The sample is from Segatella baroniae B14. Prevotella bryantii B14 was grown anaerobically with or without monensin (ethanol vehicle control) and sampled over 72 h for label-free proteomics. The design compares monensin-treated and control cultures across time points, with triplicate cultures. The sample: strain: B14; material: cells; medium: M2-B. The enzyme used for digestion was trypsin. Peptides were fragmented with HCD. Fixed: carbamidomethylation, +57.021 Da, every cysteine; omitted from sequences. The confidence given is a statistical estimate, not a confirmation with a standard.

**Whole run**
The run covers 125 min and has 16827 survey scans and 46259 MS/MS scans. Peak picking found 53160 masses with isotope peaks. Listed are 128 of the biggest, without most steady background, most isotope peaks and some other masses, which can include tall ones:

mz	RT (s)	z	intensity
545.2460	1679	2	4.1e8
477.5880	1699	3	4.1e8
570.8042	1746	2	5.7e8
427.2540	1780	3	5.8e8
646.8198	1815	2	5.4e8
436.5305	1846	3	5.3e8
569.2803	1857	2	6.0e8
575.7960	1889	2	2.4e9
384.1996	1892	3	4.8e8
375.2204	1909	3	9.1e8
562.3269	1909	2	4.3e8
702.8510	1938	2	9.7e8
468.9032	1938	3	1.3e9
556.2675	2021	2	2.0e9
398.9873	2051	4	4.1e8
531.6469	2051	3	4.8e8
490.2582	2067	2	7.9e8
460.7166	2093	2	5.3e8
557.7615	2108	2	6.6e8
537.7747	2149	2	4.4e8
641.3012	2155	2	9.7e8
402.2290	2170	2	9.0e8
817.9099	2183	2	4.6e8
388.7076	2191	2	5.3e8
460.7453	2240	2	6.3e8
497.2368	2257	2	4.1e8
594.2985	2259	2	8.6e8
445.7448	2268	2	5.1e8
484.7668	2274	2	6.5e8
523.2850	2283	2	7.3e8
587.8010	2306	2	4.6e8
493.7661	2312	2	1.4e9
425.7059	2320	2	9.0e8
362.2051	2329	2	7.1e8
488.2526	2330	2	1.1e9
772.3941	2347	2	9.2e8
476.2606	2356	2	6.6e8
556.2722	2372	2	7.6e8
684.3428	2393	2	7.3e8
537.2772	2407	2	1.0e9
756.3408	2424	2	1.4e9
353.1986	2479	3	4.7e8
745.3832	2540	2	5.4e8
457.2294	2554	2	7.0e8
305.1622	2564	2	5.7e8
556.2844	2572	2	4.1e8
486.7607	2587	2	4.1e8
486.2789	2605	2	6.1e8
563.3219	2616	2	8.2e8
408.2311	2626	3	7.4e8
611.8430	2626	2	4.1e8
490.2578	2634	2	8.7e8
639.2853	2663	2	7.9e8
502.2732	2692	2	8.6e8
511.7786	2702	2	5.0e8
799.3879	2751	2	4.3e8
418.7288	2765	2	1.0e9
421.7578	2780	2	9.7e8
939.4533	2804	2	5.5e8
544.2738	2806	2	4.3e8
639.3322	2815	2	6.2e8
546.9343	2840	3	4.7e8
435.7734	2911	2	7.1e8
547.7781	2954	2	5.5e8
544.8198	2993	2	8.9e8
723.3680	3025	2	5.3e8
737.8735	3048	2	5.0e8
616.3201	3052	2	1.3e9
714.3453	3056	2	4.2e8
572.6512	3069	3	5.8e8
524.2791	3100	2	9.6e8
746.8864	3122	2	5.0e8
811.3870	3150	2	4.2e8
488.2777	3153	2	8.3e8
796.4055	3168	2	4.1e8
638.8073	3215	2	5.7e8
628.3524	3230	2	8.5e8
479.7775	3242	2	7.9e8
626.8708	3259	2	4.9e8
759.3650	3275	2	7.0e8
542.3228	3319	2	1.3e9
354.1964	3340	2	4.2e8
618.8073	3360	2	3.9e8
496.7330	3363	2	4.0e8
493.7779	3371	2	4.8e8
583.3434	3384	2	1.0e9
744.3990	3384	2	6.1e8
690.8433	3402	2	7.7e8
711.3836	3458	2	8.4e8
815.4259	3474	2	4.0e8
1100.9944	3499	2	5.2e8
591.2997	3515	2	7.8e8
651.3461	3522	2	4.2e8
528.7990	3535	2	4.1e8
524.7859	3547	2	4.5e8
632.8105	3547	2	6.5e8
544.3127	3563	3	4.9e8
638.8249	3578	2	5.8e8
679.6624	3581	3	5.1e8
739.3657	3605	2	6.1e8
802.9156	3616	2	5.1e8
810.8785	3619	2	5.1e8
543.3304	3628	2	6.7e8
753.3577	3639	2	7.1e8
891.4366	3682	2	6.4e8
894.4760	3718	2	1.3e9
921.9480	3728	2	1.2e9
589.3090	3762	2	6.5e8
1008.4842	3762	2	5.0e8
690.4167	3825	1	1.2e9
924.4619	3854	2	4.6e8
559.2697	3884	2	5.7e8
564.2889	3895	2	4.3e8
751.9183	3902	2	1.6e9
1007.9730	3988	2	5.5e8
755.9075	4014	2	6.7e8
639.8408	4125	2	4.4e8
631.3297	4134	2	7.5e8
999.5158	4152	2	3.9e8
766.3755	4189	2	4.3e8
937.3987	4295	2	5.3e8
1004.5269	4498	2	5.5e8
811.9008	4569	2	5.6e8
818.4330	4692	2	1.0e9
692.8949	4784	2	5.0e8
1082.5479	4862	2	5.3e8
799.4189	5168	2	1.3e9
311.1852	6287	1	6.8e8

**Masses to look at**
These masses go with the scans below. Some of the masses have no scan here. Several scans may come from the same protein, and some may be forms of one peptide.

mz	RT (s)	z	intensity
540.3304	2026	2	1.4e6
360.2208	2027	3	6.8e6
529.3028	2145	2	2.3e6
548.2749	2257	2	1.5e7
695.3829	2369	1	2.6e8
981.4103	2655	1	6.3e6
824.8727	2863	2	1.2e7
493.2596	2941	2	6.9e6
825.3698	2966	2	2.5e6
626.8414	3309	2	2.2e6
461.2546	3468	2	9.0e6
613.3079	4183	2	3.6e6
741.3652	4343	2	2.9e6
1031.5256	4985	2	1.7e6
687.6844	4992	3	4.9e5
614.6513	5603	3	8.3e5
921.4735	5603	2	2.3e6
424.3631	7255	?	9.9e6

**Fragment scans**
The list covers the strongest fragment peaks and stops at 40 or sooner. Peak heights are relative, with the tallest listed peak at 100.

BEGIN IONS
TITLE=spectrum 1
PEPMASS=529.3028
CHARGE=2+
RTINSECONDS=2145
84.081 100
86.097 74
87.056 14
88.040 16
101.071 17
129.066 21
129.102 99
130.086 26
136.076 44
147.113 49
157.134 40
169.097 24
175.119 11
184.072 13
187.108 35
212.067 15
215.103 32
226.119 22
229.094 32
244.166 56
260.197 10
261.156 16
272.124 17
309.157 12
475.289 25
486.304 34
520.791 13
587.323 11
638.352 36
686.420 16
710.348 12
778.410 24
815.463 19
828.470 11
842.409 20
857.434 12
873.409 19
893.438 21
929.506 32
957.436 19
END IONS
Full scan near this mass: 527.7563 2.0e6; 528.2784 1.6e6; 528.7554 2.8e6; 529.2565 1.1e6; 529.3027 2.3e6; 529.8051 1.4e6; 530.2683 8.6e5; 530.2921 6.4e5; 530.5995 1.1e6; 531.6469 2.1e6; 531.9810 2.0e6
Labelled peaks: Imm-K-NH3 at 84.08 | Imm-L/I at 86.10 | Imm-N at 87.06 | y1 at 175.12 | b2-NH3 at 226.12 | y4 at 486.30 | precursor-NH3^2 at 520.79 | y6 at 686.42 | y7 at 815.46 | y8 at 929.51
Likeliest peptide: KNESIPLTR (0.99)
Likely interfering peptide: VDGM[+15.9949]YGSAIK [z=2] - y1 at 147.11 | b2 at 215.10 | y2 at 260.20 | b3 at 272.12 | y5 at 475.29 | y6 at 638.35 | y8 at 842.41 | y9 at 957.44

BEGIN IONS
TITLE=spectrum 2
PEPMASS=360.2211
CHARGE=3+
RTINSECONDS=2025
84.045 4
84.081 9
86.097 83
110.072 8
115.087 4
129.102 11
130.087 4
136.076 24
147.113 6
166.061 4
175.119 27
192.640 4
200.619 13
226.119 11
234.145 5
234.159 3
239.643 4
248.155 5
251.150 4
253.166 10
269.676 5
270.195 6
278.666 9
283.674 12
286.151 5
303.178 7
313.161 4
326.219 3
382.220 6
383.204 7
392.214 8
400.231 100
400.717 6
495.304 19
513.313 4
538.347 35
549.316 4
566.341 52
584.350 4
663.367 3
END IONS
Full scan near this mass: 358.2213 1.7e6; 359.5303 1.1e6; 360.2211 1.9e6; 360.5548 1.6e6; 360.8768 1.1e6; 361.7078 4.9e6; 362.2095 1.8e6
Labelled peaks: Imm-Q-NH3 at 84.05 | Imm-L/I at 86.10 | y1 at 175.12 | y3^2 at 200.62 | int. PQ at 226.12 | b4-NH3^2 at 239.64 | b4^2 at 248.16 | b2-NH3 at 253.17 | b2 at 270.20 | b5^2 at 283.67 | y2-NH3 at 286.15 | y2 at 303.18 | y3-H2O at 382.22 | y3-NH3 at 383.20 | y3 at 400.23 | b4 at 495.30 | y4 at 513.31 | a5 at 538.35 | b5-NH3 at 549.32 | b5 at 566.34 | y5 at 584.35
Likeliest peptide: IRPQALPQR (0.99)

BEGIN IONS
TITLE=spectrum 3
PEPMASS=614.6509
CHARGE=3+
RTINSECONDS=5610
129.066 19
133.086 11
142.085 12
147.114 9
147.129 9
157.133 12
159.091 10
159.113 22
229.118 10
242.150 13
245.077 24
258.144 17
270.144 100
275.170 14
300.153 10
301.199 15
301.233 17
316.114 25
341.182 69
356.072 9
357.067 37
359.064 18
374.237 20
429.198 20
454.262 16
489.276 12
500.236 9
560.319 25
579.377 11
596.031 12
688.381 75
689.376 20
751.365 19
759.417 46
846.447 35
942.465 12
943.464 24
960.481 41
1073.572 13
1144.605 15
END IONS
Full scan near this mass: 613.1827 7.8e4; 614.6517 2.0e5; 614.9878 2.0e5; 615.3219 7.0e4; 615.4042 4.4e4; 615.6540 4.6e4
Labelled peaks: int. AG at 129.07 | b1 at 142.09 | y1 at 147.11 | Imm-W at 159.09 | int. LD at 229.12 | a2 at 242.15 | int. DE at 245.08 | y2-NH3 at 258.14 | b2 at 270.14 | y2 at 275.17 | int. ALD at 300.15 | int. DEA at 316.11 | b3 at 341.18 | y3 at 374.24 | int. ALDE at 429.20 | b4 at 454.26 | y4 at 560.32 | y6 at 688.38 | b7-H2O at 751.37 | y7 at 759.42 | y8 at 846.45 | y9-H2O at 942.47 | y9-NH3 at 943.46 | y9 at 960.48 | y10 at 1073.57 | y11 at 1144.61
Likeliest peptide: [+27.9949]-IQALDEALNSAGAWVQK (0.85)

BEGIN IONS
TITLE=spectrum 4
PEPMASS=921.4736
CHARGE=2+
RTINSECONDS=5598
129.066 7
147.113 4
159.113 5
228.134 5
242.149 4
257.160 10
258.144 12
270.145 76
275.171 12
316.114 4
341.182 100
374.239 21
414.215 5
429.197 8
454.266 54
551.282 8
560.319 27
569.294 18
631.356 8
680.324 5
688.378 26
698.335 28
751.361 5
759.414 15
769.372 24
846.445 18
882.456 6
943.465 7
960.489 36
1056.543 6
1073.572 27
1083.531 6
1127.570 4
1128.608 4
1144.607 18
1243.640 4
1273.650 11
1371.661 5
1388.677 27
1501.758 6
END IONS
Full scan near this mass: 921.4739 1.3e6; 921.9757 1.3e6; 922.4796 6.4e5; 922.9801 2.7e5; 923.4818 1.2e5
The same neutral mass as scan 3, at another charge and at about the same time. The peaks in common include scan 3's y3, y4, y6, y7, y8, y9, y10 and y11.
Labelled peaks: int. AG at 129.07 | y1 at 147.11 | int. LN at 228.13 | a2 at 242.15 | y2-H2O at 257.16 | y2-NH3 at 258.14 | b2 at 270.15 | y2 at 275.17 | int. DEA at 316.11 | b3 at 341.18 | y3 at 374.24 | int. WVQ at 414.22 | int. ALDE at 429.20 | b4 at 454.27 | b5-H2O at 551.28 | y4 at 560.32 | b5 at 569.29 | y5 at 631.36 | b6-H2O at 680.32 | y6 at 688.38 | b6 at 698.34 | b7-H2O at 751.36 | y7 at 759.41 | b7 at 769.37 | y8 at 846.45 | b8 at 882.46 | y9-NH3 at 943.47 | y9 at 960.49 | y10-NH3 at 1056.54 | y10 at 1073.57 | b10 at 1083.53 | y11 at 1144.61 | y12 at 1273.65 | y13-NH3 at 1371.66 | y13 at 1388.68 | y14 at 1501.76
Likeliest peptide: [+27.9949]-IQALDEALNSAGAWVQK (0.90)

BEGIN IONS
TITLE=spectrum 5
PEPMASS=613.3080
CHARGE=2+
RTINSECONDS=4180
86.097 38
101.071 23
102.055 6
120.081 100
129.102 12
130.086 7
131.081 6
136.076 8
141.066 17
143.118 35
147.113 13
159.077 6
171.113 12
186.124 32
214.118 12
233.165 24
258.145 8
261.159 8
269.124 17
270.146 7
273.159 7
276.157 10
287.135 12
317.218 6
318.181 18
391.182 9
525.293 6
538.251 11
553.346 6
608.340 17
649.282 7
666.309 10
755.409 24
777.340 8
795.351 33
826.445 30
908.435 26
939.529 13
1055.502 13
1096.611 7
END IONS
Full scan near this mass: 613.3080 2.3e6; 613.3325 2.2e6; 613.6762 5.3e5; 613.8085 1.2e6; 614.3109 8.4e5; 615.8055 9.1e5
Labelled peaks: Imm-L/I at 86.10 | Imm-Q at 101.07 | Imm-E at 102.06 | Imm-F at 120.08 | y1-H2O at 129.10 | y1-NH3 at 130.09 | a2 at 143.12 | y1 at 147.11 | b2 at 171.11 | int. LF-CO at 233.17 | y2-H2O at 258.15 | int. LF at 261.16 | y2 at 276.16 | b3 at 318.18 | y3 at 391.18 | y4 at 538.25 | y5-NH3 at 649.28 | y5 at 666.31 | y6-H2O at 777.34 | y6 at 795.35 | y7 at 908.44 | y8 at 1055.50
Likeliest peptide: GLFLEQFDEK (0.99)
Likely interfering peptide: GTQLAFGSFGIK [z=2] - b2 at 159.08 | b3 at 287.14 | y3 at 317.22 | y6 at 608.34 | y7 at 755.41 | y8 at 826.45 | y9 at 939.53

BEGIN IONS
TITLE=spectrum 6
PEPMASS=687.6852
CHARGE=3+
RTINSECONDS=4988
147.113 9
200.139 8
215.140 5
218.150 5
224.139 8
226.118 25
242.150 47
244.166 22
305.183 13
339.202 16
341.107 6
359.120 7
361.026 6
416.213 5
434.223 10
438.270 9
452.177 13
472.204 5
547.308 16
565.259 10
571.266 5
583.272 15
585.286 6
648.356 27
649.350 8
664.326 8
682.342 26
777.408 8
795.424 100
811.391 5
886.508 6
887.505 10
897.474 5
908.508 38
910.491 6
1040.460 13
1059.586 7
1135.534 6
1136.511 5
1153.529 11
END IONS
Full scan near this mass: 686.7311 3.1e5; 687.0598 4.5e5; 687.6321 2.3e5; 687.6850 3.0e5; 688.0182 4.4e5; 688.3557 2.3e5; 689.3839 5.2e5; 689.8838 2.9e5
Labelled peaks: y1 at 147.11 | y2-H2O at 200.14 | int. TL at 215.14 | y2 at 218.15 | int. PQ at 226.12 | int. QL at 242.15 | y3 at 305.18 | int. PQL at 339.20 | int. EDN-H2O at 341.11 | int. EDN at 359.12 | y4-H2O at 416.21 | y4 at 434.22 | int. PQLV at 438.27 | b4-H2O at 452.18 | int. EDNL at 472.20 | y5 at 547.31 | b5-H2O at 565.26 | b5 at 583.27 | y6 at 648.36 | b6-H2O at 664.33 | b6 at 682.34 | y7-H2O at 777.41 | y7 at 795.42 | b7 at 811.39 | y8 at 908.51 | b9 at 1040.46 | b10-H2O at 1135.53 | b10-NH3 at 1136.51 | b10 at 1153.53
Likeliest peptide: EDPQLVEDNLIFTLESAK (0.99)

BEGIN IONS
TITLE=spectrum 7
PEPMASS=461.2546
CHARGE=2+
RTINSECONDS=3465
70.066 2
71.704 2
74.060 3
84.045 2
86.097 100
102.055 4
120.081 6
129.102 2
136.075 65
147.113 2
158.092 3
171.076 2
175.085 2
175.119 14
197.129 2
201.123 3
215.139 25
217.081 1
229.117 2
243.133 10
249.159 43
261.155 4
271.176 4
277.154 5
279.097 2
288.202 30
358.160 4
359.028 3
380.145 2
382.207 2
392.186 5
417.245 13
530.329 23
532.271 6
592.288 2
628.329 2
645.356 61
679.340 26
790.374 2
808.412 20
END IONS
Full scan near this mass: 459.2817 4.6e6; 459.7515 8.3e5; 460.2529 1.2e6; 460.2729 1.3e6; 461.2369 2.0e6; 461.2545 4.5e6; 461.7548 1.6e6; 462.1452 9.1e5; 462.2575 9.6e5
Labelled peaks: Imm-E-H2O at 84.05 | Imm-L/I at 86.10 | Imm-E at 102.06 | Imm-Y at 136.08 | y1-NH3 at 158.09 | y1 at 175.12 | int. DI-CO at 201.12 | int. IE-CO at 215.14 | int. DI at 229.12 | int. IE at 243.13 | a2 at 249.16 | y2-NH3 at 271.18 | b2 at 277.15 | int. YD at 279.10 | y2 at 288.20 | int. DIE at 358.16 | y3 at 417.25 | y4 at 530.33 | y5-NH3 at 628.33 | y5 at 645.36 | y6 at 808.41
Likeliest peptide: LYDIEIR (0.99)

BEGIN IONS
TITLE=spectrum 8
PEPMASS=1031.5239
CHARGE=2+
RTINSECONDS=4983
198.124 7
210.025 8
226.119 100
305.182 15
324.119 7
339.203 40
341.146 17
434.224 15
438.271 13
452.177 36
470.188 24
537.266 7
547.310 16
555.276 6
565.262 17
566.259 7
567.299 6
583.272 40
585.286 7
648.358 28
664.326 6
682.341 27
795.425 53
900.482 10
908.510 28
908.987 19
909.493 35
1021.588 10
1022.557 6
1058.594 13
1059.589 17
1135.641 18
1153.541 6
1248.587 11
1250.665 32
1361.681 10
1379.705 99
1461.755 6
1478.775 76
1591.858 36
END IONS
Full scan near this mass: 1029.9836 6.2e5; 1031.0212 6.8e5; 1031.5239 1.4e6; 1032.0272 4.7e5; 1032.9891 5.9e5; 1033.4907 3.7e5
Labelled peaks: int. PQ-CO at 198.12 | int. PQ at 226.12 | y3 at 305.18 | b3-H2O at 324.12 | int. PQL at 339.20 | int. DPQ at 341.15 | y4 at 434.22 | int. PQLV at 438.27 | b4-H2O at 452.18 | b4 at 470.19 | y5 at 547.31 | a5 at 555.28 | b5-H2O at 565.26 | b5 at 583.27 | y6 at 648.36 | b6-H2O at 664.33 | b6 at 682.34 | y7 at 795.43 | y16-NH3^2 at 900.48 | y8 at 908.51 | y16^2 at 908.99 | y16^2 M+1 at 909.49 | y9 at 1021.59 | y10 at 1135.64 | b10 at 1153.54 | y11 at 1250.67 | y12 at 1379.71 | y13-NH3 at 1461.76 | y13 at 1478.78 | y14 at 1591.86
Likeliest peptide: EDPQLVEDNLIFTLESAK with an M+1 precursor (0.99)

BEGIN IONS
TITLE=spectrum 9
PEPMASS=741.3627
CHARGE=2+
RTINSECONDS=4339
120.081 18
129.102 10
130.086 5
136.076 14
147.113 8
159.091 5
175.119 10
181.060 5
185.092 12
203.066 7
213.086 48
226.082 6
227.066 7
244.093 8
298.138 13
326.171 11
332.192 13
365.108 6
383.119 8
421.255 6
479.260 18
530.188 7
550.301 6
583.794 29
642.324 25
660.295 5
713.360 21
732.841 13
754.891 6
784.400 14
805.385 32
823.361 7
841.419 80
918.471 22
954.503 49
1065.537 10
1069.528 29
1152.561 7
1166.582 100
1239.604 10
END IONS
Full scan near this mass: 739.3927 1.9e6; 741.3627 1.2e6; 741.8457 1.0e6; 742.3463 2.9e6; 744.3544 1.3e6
Labelled peaks: Imm-F at 120.08 | Imm-Y at 136.08 | y1 at 175.12 | int. PD-CO at 185.09 | b2 at 203.07 | int. PD at 213.09 | b3-H2O at 298.14 | int. IPD at 326.17 | y3 at 421.26 | y4 at 550.30 | y10^2 at 583.79 | y5 at 713.36 | y6 at 784.40 | y7 at 841.42 | y8 at 954.50 | y9 at 1069.53 | y10 at 1166.58
Likeliest peptide: DSIPDIGAYEFVR (0.90)
Likely interfering peptide: QDSSFLYYFGQK [z=2] - y1 at 147.11 | b2 at 244.09 | y3 at 332.19 | y4 at 479.26 | y5 at 642.32 | y6 at 805.39 | y7 at 918.47 | y8 at 1065.54 | y10 at 1239.60

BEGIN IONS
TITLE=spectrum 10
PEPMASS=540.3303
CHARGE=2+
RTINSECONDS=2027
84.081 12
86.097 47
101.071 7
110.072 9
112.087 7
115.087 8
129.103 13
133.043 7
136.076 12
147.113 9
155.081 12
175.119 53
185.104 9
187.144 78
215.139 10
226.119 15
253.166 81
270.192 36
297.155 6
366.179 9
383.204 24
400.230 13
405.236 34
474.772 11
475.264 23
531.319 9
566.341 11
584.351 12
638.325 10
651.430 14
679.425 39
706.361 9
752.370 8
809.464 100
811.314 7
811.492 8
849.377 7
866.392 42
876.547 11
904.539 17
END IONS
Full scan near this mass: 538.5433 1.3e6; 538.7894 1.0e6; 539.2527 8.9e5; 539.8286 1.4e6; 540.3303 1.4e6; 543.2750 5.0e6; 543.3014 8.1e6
Labelled peaks: Imm-L/I at 86.10 | Imm-Q at 101.07 | Imm-R-NH3 at 112.09 | y1 at 175.12 | int. PQ at 226.12 | b2-NH3 at 253.17 | b2 at 270.19 | int. PQA at 297.16 | y3-NH3 at 383.20 | y3 at 400.23 | y7^2 at 405.24 | y8-NH3^2 at 474.77 | precursor-NH3^2 at 531.32 | b5 at 566.34 | y5 at 584.35 | a6 at 651.43 | b6 at 679.43 | y7 at 809.46 | a8 at 876.55 | b8 at 904.54
Likeliest peptide: IRPQALPQR with an M+1 precursor (0.98)

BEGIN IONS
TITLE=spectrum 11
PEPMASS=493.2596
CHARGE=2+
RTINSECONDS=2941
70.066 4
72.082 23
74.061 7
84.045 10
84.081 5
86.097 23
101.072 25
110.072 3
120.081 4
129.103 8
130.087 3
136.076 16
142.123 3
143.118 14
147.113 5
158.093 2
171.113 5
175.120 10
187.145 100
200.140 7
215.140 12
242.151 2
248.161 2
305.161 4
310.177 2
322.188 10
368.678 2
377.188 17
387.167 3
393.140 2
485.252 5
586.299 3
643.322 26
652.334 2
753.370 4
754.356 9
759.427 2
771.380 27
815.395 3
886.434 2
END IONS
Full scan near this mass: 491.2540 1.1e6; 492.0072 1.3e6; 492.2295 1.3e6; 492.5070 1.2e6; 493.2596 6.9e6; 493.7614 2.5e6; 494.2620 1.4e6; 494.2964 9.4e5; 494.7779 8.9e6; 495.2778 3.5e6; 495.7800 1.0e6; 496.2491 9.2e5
Labelled peaks: a1 at 74.06 | Imm-Q-NH3 at 84.05 | Imm-L/I at 86.10 | Imm-Q at 101.07 | Imm-F at 120.08 | Imm-Y at 136.08 | y1-NH3 at 158.09 | y1 at 175.12 | a2 at 187.15 | b2 at 215.14 | int. LQ at 242.15 | y2-NH3 at 305.16 | y2 at 322.19 | y6-H2O^2 at 377.19 | y3 at 485.25 | y4 at 586.30 | y5 at 643.32 | y6-H2O at 753.37 | y6-NH3 at 754.36 | y6 at 771.38
Likeliest peptide: TLQGTYFR (0.99)

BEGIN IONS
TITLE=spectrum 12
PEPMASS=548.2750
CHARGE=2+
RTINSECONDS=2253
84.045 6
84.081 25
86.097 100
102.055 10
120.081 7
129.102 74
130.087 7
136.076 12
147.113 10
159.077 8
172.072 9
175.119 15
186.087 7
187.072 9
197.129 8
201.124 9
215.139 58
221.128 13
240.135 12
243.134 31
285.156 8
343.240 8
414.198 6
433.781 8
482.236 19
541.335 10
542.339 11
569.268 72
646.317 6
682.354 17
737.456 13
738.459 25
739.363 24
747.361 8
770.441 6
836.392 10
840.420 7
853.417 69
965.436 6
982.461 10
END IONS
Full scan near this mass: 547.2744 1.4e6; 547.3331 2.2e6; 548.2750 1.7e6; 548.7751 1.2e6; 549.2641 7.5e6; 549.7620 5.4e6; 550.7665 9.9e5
Labelled peaks: Imm-E-H2O at 84.05 | Imm-L/I at 86.10 | Imm-E at 102.06 | Imm-Y at 136.08 | int. NG at 172.07 | y1 at 175.12 | int. IS at 201.12 | a2 at 215.14 | b2 at 243.13 | int. NGI at 285.16 | b4 at 414.20 | y4 at 482.24 | y5 at 569.27 | y6 at 682.35 | y8-NH3 at 836.39 | y8 at 853.42 | y9-NH3 at 965.44 | y9 at 982.46
Likeliest peptide: LENGISSGYR (0.99)

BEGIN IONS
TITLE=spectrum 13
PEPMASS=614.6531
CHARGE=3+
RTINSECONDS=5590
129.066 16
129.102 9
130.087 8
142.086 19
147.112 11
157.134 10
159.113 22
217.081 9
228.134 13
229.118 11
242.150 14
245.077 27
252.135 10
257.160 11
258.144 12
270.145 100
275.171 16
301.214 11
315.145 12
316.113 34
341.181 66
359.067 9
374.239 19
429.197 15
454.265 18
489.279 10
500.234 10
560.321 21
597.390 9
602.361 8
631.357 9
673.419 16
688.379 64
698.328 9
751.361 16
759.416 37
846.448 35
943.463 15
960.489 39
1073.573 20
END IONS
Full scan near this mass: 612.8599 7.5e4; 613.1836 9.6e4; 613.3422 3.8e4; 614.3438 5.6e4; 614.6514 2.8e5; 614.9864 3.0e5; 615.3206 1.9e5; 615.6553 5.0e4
The same neutral mass as scan 4, in a different charge state and at about the same time. The peaks in common include scan 4's y3, y4, y5, y6, y7, y8, y9 and y10.
Labelled peaks: int. AG at 129.07 | y1-H2O at 129.10 | y1-NH3 at 130.09 | b1 at 142.09 | y1 at 147.11 | int. DE-CO at 217.08 | int. LN at 228.13 | int. LD at 229.12 | a2 at 242.15 | int. DE at 245.08 | b2-H2O at 252.14 | y2-H2O at 257.16 | y2-NH3 at 258.14 | b2 at 270.15 | y2 at 275.17 | int. GAW at 315.15 | int. DEA at 316.11 | b3 at 341.18 | y3 at 374.24 | int. ALDE at 429.20 | b4 at 454.27 | y4 at 560.32 | y5 at 631.36 | y6 at 688.38 | b6 at 698.33 | b7-H2O at 751.36 | y7 at 759.42 | y8 at 846.45 | y9-NH3 at 943.46 | y9 at 960.49 | y10 at 1073.57
Likeliest peptide: [+27.9949]-IQALDEALNSAGAWVQK (0.85)

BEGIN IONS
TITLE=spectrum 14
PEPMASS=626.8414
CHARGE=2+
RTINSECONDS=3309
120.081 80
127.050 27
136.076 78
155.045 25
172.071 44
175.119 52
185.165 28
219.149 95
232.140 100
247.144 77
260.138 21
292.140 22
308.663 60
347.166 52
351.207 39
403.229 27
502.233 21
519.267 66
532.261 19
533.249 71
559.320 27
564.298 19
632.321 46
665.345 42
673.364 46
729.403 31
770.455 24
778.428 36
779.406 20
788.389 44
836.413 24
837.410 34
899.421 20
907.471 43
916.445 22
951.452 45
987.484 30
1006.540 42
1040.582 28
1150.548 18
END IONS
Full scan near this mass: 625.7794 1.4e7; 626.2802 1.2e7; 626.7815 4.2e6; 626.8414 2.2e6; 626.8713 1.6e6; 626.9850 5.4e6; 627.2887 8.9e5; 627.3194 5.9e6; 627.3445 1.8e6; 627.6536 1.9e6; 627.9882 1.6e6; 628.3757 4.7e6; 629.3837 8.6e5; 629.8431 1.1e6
Labelled peaks: Imm-F at 120.08 | a2 at 219.15 | b2 at 247.14 | y6 at 564.30 | y7 at 665.35 | y8 at 778.43 | y9 at 907.47 | y10 at 1006.54
Likeliest peptide: VFVELTSATTGK (0.90)

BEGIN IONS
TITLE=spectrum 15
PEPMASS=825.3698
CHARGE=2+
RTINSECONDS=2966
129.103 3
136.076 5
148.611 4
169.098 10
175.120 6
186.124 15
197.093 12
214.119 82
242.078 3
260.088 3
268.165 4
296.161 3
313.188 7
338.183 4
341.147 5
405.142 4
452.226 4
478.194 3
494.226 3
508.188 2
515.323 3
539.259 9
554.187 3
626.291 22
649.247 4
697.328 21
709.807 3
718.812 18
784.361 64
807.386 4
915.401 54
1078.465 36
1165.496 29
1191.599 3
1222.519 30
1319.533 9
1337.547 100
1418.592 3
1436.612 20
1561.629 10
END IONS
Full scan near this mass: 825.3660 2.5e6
Labelled peaks: Imm-Y at 136.08 | y1 at 175.12 | a2 at 186.12 | b2-NH3 at 197.09 | b2 at 214.12 | int. N[+0.9840]GS-H2O at 242.08 | int. N[+0.9840]GS at 260.09 | b3-NH3 at 296.16 | b3 at 313.19 | y2 at 338.18 | y3 at 452.23 | y4 at 539.26 | y5 at 626.29 | y6 at 697.33 | y13-H2O^2 at 709.81 | y13^2 at 718.81 | y7 at 784.36 | y8 at 915.40 | y9 at 1078.47 | y10 at 1165.50 | y11 at 1222.52 | y12-H2O at 1319.53 | y12 at 1337.55 | y13-H2O at 1418.59 | y13 at 1436.61
Likeliest peptide: VNVN[+0.9840]GSYMSASSNYR (0.90)

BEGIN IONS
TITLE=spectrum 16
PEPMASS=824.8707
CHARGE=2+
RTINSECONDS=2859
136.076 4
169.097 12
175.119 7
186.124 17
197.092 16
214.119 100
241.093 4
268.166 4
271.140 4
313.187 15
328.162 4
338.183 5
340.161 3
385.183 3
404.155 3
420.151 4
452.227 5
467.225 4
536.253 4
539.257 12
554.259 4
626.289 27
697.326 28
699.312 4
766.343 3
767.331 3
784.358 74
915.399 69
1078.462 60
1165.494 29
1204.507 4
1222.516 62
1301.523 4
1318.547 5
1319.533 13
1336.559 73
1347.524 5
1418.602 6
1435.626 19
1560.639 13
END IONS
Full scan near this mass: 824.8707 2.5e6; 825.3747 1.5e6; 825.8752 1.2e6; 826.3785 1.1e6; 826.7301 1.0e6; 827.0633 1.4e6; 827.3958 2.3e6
Against scan 15, this peptide measures about 1.00 Da lighter. Shared peaks include that scan's y4, y5, y6, y7, y8, y9, y10 and y11. Moved by the same mass: scan 15's y12 to 1336.56, y13 to 1435.63.
Labelled peaks: Imm-Y at 136.08 | y1 at 175.12 | a2 at 186.12 | b2-NH3 at 197.09 | b2 at 214.12 | int. VNG at 271.14 | b3 at 313.19 | int. NVN at 328.16 | y2 at 338.18 | int. NVNG at 385.18 | y3 at 452.23 | b5-NH3 at 467.23 | y4 at 539.26 | b6-NH3 at 554.26 | y5 at 626.29 | y6 at 697.33 | y7-H2O at 766.34 | y7-NH3 at 767.33 | y7 at 784.36 | y8 at 915.40 | y9 at 1078.46 | y10 at 1165.49 | y11-H2O at 1204.51 | y11 at 1222.52 | y12-H2O at 1318.55 | y12-NH3 at 1319.53 | y12 at 1336.56 | y13-NH3 at 1418.60 | y13 at 1435.63
Likeliest peptide: VNVNGSYMSASSNYR (0.99)

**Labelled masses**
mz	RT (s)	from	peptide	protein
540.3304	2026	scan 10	IRPQALPQR with an M+1 precursor	Putative lipoprotein (D8DZW7)
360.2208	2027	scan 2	IRPQALPQR	Putative lipoprotein (D8DZW7)
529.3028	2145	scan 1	KNESIPLTR	Putative lipoprotein (D8DZW7)
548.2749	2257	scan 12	LENGISSGYR	Putative lipoprotein (D8DY46)
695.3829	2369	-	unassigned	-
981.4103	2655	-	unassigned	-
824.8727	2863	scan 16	VNVNGSYMSASSNYR	Putative lipoprotein (D8DY46)
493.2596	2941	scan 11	TLQGTYFR	Putative lipoprotein (D8DZW7)
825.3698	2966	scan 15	VNVN[+0.9840]GSYMSASSNYR	Putative lipoprotein (D8DY46)
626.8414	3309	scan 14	VFVELTSATTGK	Putative lipoprotein (D8DY46)
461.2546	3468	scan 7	LYDIEIR	Putative lipoprotein (D8DY46)
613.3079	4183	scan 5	GLFLEQFDEK	Putative lipoprotein (D8DZW7)
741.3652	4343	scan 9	DSIPDIGAYEFVR	Putative lipoprotein (D8DY46)
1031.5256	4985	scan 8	EDPQLVEDNLIFTLESAK with an M+1 precursor	Putative lipoprotein (D8DY46)
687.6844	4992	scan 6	EDPQLVEDNLIFTLESAK	Putative lipoprotein (D8DY46)
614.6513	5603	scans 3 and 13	[+27.9949]-IQALDEALNSAGAWVQK	Putative lipoprotein (D8DZR1)
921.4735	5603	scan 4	[+27.9949]-IQALDEALNSAGAWVQK	Putative lipoprotein (D8DZR1)
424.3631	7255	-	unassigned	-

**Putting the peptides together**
- Scans 1, 2, 5, 10 and 11: 4 peptides of Putative lipoprotein (PBR_0174, D8DZW7, Segatella baroniae). These scans cover residues 79-88, 153-160 and 201-218 of its 218 residues.
- Scans 6, 7, 8, 9, 12, 14, 15 and 16: 6 peptides of Putative lipoprotein (PBR_2082, D8DY46, Segatella baroniae). These scans cover residues 32-63, 70-99 and 416-428 of its 433 residues.